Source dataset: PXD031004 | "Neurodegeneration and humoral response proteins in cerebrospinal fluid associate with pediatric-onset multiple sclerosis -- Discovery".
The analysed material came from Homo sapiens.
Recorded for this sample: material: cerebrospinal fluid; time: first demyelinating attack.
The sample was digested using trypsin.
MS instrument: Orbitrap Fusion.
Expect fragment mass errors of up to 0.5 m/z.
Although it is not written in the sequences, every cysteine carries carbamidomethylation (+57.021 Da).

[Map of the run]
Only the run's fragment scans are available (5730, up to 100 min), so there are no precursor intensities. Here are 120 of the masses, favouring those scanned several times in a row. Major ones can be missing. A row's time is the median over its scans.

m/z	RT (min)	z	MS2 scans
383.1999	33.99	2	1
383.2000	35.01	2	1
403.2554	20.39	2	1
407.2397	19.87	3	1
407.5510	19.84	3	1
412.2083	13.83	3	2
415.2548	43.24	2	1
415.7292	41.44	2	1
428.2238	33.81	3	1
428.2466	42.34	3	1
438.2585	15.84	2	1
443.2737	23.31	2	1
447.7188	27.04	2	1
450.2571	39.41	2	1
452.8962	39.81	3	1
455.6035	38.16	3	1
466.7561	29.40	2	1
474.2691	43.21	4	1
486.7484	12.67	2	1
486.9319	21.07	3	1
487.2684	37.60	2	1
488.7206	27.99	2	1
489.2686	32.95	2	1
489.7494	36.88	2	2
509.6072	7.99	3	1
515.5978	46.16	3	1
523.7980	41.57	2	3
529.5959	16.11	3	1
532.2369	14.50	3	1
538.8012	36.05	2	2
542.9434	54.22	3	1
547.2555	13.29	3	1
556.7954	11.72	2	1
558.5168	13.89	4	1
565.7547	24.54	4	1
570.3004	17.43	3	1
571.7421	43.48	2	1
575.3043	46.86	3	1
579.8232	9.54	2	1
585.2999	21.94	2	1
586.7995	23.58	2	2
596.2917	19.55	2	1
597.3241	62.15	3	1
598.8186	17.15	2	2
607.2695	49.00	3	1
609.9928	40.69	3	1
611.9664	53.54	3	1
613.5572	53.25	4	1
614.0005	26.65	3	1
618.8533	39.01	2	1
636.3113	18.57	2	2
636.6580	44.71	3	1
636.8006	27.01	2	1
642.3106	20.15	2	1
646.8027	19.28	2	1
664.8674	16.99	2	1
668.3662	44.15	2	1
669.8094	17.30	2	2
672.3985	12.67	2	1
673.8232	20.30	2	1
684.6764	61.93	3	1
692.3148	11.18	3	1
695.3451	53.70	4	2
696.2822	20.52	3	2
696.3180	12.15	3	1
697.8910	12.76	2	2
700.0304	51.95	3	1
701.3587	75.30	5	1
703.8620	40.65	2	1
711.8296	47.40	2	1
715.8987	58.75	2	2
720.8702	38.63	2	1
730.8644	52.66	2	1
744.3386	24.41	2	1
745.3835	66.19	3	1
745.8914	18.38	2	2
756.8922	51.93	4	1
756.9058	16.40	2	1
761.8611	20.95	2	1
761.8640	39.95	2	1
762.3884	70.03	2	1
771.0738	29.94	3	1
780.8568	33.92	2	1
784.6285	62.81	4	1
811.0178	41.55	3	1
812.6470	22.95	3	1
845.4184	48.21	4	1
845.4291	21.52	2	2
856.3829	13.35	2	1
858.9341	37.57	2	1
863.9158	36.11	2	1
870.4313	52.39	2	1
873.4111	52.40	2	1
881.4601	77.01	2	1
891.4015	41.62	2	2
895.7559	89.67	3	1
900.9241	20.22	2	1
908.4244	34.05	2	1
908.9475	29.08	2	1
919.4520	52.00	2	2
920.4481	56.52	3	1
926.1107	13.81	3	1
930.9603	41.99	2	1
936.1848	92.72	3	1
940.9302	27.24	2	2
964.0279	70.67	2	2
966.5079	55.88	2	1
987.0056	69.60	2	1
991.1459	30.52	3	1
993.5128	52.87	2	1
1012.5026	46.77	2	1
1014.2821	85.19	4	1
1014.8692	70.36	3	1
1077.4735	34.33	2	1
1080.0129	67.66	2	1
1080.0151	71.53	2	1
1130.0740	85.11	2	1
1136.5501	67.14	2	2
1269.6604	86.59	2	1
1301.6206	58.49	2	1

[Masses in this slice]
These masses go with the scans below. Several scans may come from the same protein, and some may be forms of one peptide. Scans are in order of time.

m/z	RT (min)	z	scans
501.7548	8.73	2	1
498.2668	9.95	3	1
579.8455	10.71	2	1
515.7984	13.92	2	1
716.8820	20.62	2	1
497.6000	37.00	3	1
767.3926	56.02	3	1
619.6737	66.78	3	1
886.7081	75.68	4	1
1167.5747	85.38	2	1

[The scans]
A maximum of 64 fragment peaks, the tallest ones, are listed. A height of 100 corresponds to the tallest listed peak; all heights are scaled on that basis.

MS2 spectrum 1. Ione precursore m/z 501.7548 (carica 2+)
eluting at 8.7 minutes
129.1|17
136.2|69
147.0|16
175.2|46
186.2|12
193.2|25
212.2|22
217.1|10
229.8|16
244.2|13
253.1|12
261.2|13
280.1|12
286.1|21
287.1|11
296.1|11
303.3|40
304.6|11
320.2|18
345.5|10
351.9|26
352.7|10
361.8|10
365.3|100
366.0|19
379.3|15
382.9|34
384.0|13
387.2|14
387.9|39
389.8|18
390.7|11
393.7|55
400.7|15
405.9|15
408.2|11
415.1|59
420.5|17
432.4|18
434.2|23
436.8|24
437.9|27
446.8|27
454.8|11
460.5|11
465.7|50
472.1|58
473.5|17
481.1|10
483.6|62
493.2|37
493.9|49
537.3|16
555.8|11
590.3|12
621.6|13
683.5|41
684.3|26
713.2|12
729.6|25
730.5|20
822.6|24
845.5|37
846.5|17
Sequences that fit:
#1 YRNWHAR	high, 95%
Protein: Calsyntenin-1 (CLSTN1, O94985)
Annotation:
y1: 175.2
b2-NH3: 303.3
b2: 320.2
y3-H2O: 365.3
y6++: 420.5
b3: 434.2
precursor-H2O++: 493.2
y5: 683.5

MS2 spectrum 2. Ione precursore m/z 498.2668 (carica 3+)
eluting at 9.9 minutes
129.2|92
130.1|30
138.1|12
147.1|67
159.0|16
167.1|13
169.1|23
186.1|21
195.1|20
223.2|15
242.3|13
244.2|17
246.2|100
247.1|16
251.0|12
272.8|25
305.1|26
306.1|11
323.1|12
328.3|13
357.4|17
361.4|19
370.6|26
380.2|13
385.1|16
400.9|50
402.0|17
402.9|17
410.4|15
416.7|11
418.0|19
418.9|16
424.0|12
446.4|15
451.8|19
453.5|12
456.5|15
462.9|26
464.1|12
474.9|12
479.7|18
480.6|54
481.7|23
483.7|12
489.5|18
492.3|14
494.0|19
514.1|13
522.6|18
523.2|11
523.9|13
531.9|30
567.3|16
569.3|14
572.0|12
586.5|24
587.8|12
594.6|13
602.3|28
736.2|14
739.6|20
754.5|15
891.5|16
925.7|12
Sequences that fit:
#1 GQHGSSSLHIKDVK	very high, 99%
Protein: Neural cell adhesion molecule 2 (NCAM2, O15394)
Annotation:
y1-H2O: 129.2
y1: 147.1
b2-NH3: 169.1
b2: 186.1
y2: 246.2
b3-H2O: 305.1
b3: 323.1
b4: 380.2
b9++: 446.4
y4: 489.5
y9++: 514.1
y5: 602.3
y6: 739.6
b8: 754.5
b9: 891.5

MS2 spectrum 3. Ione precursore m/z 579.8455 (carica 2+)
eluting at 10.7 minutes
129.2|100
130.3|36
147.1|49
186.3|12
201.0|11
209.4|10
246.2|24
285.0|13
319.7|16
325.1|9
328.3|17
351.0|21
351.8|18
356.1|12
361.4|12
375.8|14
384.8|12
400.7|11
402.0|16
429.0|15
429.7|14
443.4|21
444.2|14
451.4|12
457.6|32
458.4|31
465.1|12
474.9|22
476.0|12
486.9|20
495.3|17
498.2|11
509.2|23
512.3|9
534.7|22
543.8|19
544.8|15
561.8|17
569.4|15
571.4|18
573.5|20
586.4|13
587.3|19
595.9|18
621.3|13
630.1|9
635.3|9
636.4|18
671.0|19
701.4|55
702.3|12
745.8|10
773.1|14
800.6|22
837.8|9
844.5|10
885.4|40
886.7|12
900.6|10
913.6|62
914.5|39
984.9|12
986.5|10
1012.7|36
Sequences that fit:
#1 KRATEDVLVK	very high, 99%
Protein: Calsyntenin-1 (CLSTN1, O94985)
Annotation:
y1-H2O: 129.2
y1: 147.1
y2: 246.2
a3: 328.3
b8++ or b4: 457.6
b5-NH3: 569.4
y5: 573.5
b5: 586.4
b6: 701.4
b7: 800.6
b8: 913.6
b8 isotope: 914.5
b9: 1012.7

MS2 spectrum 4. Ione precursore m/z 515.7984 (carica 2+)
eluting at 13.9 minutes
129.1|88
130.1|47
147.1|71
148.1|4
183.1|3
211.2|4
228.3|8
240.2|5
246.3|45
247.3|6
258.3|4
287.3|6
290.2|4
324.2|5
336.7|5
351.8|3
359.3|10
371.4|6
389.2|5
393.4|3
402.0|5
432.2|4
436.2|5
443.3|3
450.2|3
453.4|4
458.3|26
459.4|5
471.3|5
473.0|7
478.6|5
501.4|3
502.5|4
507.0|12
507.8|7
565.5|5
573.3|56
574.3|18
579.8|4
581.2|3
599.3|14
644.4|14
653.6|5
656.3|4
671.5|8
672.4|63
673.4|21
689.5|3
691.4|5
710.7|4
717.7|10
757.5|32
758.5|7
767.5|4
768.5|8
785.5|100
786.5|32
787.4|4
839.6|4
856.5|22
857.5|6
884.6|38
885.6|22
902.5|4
Compared with scan 3, the neutral mass is about 128.09 Da lighter. The peaks in common include scan 3's y1 and y2. Moved by the same mass: that scan's b7 to 672.4 (b6 here), b8 to 785.5 (b7 here), b9 to 884.6 (b8 here).
Sequences that fit:
#1 RATEDVLVK	very high, 99%
Protein: Calsyntenin-1 (CLSTN1, O94985)
Annotation:
a1: 129.1
y1: 147.1
b2-NH3: 211.2
b2: 228.3
y2: 246.3
y3: 359.3
b4 or y4: 458.3
precursor-H2O++: 507.0
b5 or y5: 573.3
a6: 644.4
b6: 672.4
b6 isotope: 673.4
b7-H2O: 767.5
b7-NH3: 768.5
b7: 785.5
b7 isotope: 786.5
y8-H2O or a8: 856.5
b8: 884.6
b8 isotope: 885.6

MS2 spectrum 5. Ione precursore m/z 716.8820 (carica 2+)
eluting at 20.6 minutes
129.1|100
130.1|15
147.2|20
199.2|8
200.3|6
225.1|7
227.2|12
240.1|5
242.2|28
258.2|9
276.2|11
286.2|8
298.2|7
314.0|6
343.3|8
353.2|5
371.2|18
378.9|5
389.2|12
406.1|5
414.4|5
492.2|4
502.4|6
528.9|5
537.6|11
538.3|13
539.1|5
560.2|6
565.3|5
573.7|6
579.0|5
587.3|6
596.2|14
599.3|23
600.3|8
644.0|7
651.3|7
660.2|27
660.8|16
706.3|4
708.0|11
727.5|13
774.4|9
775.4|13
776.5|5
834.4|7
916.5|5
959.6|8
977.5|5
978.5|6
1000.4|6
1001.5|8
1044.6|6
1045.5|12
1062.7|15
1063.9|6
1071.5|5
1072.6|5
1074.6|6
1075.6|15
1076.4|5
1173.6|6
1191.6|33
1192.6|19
Sequences that fit:
#1 LQEMAGKRSGVEK	very high, 99%
Protein: Envoplakin (EVPL, Q92817)
Annotation:
y1-H2O: 129.1
y1: 147.2
b2-NH3: 225.1
b2: 242.2
y2-H2O: 258.2
y2: 276.2
a3: 343.3
b3-H2O: 353.2
b3: 371.2
y11++: 596.2
precursor-H2O++: 708.0
b9: 1001.5
y10-H2O: 1044.6
y10-NH3: 1045.5
y10: 1062.7
y10 isotope: 1063.9
y11-H2O: 1173.6
y11: 1191.6
y11 isotope: 1192.6

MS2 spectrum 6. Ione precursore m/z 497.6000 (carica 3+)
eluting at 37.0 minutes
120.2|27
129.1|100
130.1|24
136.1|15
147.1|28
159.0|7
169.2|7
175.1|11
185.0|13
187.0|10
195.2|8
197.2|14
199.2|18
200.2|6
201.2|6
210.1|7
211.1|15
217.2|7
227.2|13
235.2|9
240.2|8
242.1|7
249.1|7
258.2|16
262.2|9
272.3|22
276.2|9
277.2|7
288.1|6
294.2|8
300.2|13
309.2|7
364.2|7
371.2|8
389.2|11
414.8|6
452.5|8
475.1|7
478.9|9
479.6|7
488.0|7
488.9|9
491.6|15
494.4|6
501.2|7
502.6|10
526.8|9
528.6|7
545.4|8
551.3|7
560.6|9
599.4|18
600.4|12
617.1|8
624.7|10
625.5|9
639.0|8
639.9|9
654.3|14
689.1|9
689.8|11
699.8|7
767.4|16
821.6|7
Sequences that fit:
#1 EKDATPGEKALGFK	moderate, 80%
#2 KEDATPGEKALGFK	very low, 10%
The order of two neighbouring residues is in doubt.
Protein: DNA excision repair protein ERCC-6-like (ERCC6L, Q2NKX8), if the peptide is right
Annotation, assuming the first:
F immonium: 120.2
y1-H2O: 129.1
y1: 147.1
b2-H2O: 240.2
b2: 258.2
y2-H2O: 276.2
y2: 294.2
b8++: 414.8
b9++: 478.9
b5: 545.4
b12++: 599.4

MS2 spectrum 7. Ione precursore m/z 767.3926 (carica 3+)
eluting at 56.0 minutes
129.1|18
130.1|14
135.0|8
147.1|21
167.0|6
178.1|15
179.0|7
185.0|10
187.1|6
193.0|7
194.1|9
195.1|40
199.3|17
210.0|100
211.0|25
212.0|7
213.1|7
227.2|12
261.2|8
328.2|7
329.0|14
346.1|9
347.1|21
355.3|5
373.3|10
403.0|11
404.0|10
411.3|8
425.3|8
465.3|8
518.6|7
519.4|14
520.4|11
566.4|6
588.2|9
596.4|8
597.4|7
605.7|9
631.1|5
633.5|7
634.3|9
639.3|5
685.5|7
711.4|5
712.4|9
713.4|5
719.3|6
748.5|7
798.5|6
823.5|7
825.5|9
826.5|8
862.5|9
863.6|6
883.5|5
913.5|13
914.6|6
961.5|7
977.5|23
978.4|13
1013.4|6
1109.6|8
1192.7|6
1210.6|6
Sequences that fit:
#1 IITHPNFNGNTLDNDIM[Oxidation]LIK at M+1	high, 90%
#2 RLVHQNSASDDAEASMISKLK	very low, 5%
Another sequence also explains some of the peaks.
Annotation, assuming the first:
y1-H2O: 129.1
y1: 147.1
y3++: 187.1
a2: 199.3
b2: 227.2
b3: 328.2
y3-H2O: 355.3
y3: 373.3
b4: 465.3
y4: 520.4
b11++: 605.7
y5: 633.5
b13++: 719.3
y6: 748.5
b7: 823.5
y7: 862.5
y8: 977.5
y8 isotope: 978.4

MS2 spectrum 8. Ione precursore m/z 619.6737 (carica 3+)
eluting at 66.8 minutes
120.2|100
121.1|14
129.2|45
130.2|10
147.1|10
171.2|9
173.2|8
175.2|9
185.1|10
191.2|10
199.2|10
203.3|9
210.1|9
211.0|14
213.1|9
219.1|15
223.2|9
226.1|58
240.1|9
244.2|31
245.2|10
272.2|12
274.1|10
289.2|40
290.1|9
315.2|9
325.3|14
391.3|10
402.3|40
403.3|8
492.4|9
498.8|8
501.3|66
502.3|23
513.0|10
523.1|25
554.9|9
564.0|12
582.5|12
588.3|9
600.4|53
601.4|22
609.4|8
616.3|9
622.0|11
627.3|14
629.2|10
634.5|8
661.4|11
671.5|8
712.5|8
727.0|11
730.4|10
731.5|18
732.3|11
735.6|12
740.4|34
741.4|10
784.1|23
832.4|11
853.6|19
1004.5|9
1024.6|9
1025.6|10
Sequences that fit:
#1 LFHASALLGDTMVVLGGR	very high, 99%
Protein: Multiple epidermal growth factor-like domains protein 8 (MEGF8, Q7Z7M0)
Annotation:
F immonium: 120.2
y1: 175.2
y3: 289.2
y4: 402.3
y4 isotope: 403.3
y5: 501.3
y5 isotope: 502.3
b11-H2O++: 554.9
b11++: 564.0
y6: 600.4
y6 isotope: 601.4
b6-H2O: 609.4
b6: 627.3
b12++: 629.2
y15++: 730.4
y7: 731.5
b7: 740.4
b7 isotope: 741.4
y8: 832.4
b8: 853.6
y10: 1004.5
b10: 1025.6

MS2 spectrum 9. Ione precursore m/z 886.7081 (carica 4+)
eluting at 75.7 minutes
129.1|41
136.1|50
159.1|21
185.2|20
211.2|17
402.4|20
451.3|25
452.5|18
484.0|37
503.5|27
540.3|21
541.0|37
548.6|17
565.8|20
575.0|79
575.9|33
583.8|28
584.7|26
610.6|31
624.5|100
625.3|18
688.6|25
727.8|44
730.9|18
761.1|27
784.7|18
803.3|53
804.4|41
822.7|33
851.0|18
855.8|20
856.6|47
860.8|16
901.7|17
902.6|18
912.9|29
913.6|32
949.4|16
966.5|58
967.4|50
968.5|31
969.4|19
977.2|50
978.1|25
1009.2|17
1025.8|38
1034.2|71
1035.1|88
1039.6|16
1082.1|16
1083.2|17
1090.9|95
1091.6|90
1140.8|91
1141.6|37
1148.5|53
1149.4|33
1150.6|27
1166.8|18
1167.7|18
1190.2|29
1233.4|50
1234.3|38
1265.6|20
Sequences that fit:
#1 QQARM[Oxidation]TASAASELILSKEQLYEM[Oxidation]FQNILGIK	very low, 35%
Protein: Calcium-dependent secretion activator 1 (CADPS, Q9ULU8), if the peptide is right
Annotation:
y1-H2O or b2++: 129.1
Y immonium: 136.1
y3++: 159.1
b7++: 402.4
y9++: 540.3
b7: 803.3
b22+++: 822.7
b18++: 966.5
y18-H2O++: 1083.2
y19++: 1148.5
b22++: 1233.4

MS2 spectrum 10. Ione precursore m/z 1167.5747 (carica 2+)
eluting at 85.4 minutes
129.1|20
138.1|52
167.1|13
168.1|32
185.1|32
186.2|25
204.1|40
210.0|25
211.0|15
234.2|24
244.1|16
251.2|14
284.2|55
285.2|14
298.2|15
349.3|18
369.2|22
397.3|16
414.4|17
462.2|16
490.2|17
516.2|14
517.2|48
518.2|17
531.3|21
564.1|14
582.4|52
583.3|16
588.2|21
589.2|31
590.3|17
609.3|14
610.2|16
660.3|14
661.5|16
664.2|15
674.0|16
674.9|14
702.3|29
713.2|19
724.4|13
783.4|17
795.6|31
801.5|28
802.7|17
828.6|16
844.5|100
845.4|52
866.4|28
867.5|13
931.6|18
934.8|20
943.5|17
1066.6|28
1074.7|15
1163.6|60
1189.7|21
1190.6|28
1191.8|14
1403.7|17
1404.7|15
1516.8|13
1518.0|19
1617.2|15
Sequences that fit:
#1 EGANYALVIDVDMVPSEGLWR	high, 90%
Protein: Beta-1,4-glucuronyltransferase 1 (B4GAT1, O43505)
Annotation:
b5-H2O: 517.2
y4: 531.3
b6-H2O: 588.2
b6-NH3: 589.2
y5: 660.3
b7-NH3 or y12++: 702.3
b8-NH3: 801.5
b8-NH3 isotope: 802.7
y7: 844.5
y7 isotope: 845.4
b9: 931.6
y8: 943.5
y9: 1074.7
y10: 1189.7
y12: 1403.7
y12 isotope: 1404.7
y13: 1516.8

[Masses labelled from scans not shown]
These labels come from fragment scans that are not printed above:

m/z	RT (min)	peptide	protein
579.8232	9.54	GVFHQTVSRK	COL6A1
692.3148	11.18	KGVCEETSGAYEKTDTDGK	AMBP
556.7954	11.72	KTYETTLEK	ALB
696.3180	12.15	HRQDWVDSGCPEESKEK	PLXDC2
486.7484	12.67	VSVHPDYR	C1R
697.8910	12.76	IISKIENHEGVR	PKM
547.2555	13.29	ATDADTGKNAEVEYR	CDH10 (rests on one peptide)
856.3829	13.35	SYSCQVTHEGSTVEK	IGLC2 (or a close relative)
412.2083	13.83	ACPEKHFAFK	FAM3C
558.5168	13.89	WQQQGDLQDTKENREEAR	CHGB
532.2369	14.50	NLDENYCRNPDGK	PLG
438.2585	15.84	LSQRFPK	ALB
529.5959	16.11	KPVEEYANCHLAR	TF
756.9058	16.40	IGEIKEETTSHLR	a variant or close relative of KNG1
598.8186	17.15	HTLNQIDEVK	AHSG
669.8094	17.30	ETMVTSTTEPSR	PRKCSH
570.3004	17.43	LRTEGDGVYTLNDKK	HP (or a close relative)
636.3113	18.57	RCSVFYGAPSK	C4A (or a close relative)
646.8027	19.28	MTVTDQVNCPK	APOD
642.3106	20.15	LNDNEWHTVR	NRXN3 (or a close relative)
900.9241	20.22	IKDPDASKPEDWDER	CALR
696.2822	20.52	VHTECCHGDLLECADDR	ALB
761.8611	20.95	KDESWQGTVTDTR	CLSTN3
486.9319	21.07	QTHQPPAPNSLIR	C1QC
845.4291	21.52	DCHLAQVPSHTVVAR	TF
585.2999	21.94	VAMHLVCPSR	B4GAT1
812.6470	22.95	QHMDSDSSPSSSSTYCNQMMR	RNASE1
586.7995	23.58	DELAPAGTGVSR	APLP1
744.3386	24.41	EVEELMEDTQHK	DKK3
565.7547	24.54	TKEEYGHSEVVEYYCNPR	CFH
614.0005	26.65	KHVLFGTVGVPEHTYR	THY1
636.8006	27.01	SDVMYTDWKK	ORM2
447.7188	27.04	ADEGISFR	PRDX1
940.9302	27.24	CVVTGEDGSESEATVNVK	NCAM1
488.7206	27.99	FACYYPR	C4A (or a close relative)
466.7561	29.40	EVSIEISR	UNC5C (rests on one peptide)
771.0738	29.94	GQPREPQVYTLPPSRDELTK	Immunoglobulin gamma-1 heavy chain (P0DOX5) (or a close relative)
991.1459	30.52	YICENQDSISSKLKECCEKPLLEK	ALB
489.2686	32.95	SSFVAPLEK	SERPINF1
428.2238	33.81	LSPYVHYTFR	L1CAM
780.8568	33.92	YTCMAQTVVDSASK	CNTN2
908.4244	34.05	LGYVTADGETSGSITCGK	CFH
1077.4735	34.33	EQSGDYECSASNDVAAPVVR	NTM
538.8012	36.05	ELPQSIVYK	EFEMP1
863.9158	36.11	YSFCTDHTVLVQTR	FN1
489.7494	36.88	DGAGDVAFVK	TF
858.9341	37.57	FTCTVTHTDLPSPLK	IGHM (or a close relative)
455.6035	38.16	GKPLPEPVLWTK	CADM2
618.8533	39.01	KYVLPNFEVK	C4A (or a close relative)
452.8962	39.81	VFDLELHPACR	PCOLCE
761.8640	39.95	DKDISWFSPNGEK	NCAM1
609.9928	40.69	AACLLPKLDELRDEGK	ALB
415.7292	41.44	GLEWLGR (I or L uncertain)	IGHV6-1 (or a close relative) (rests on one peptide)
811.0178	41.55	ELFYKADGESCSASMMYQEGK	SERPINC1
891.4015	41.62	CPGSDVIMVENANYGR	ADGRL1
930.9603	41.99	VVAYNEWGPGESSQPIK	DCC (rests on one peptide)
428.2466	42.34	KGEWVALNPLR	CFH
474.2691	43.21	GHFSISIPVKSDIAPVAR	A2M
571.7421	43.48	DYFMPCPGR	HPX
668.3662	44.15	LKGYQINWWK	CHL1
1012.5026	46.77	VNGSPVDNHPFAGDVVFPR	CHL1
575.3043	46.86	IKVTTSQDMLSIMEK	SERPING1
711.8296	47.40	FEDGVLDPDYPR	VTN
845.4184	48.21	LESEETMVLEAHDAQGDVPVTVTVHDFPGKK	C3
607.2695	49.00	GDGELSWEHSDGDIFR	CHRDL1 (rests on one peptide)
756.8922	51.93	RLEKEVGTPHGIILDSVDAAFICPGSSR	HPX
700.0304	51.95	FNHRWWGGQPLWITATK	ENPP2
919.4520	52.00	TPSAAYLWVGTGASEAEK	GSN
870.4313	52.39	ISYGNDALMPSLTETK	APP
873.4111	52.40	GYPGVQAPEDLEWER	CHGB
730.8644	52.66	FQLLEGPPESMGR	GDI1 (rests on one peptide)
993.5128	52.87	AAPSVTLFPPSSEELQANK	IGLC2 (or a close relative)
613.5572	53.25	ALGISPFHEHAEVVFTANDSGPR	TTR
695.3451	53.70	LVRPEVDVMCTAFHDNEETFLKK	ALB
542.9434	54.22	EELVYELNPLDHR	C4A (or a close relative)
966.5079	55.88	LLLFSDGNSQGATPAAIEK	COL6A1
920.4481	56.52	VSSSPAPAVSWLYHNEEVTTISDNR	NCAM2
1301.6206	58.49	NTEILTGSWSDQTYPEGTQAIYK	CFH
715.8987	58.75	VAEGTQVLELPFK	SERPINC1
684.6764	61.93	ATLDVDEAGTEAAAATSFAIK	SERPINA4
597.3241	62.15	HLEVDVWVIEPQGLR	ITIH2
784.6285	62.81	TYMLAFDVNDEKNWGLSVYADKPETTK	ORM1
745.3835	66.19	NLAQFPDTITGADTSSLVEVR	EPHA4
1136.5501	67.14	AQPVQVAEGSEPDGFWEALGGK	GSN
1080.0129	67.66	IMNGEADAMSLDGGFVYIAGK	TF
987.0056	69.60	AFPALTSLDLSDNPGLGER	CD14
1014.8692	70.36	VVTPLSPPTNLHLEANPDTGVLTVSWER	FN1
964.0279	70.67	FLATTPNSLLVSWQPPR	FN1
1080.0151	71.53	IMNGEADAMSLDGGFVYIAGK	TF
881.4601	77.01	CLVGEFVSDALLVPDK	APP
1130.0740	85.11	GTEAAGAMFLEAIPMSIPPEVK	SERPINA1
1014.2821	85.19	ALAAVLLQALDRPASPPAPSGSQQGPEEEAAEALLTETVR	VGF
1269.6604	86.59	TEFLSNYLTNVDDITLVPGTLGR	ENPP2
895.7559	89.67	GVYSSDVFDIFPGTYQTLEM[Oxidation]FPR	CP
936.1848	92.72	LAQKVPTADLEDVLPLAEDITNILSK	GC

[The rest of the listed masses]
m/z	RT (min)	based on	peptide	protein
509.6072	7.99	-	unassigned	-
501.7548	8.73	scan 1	YRNWHAR	CLSTN1
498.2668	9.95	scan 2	GQHGSSSLHIKDVK	NCAM2
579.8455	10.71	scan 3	KRATEDVLVK	CLSTN1
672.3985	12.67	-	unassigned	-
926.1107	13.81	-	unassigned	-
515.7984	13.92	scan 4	RATEDVLVK	CLSTN1
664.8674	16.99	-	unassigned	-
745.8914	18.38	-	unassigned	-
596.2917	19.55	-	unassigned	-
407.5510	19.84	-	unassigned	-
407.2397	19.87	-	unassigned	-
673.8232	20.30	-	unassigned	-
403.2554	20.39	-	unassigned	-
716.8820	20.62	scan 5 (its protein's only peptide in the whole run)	LQEMAGKRSGVEK	EVPL (rests on one peptide)
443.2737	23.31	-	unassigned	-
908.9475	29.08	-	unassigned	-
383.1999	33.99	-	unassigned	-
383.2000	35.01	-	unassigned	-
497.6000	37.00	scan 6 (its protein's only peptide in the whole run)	EKDATPGEKALGFK (uncertain)	ERCC6L, if the peptide is right (rests on one peptide)
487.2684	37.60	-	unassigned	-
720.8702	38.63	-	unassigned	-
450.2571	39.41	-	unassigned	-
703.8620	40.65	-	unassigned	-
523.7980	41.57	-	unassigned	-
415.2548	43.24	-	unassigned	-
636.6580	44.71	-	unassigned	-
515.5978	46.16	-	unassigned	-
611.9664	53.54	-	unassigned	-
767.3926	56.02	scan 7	IITHPNFNGNTLDNDIM[Oxidation]LIK at M+1	-
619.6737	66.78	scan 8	LFHASALLGDTMVVLGGR	MEGF8
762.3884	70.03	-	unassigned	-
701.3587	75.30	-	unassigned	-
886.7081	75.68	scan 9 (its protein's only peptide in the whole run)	QQARM[Oxidation]TASAASELILSKEQLYEM[Oxidation]FQNILGIK (only a guess)	CADPS, if the peptide is right (rests on one peptide)
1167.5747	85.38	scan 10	EGANYALVIDVDMVPSEGLWR	B4GAT1

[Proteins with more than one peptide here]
- Scans 1, 3 and 4: 3 peptides of Calsyntenin-1 (CLSTN1, O94985). These scans cover residues 245-254 and 777-783 of its 981 residues.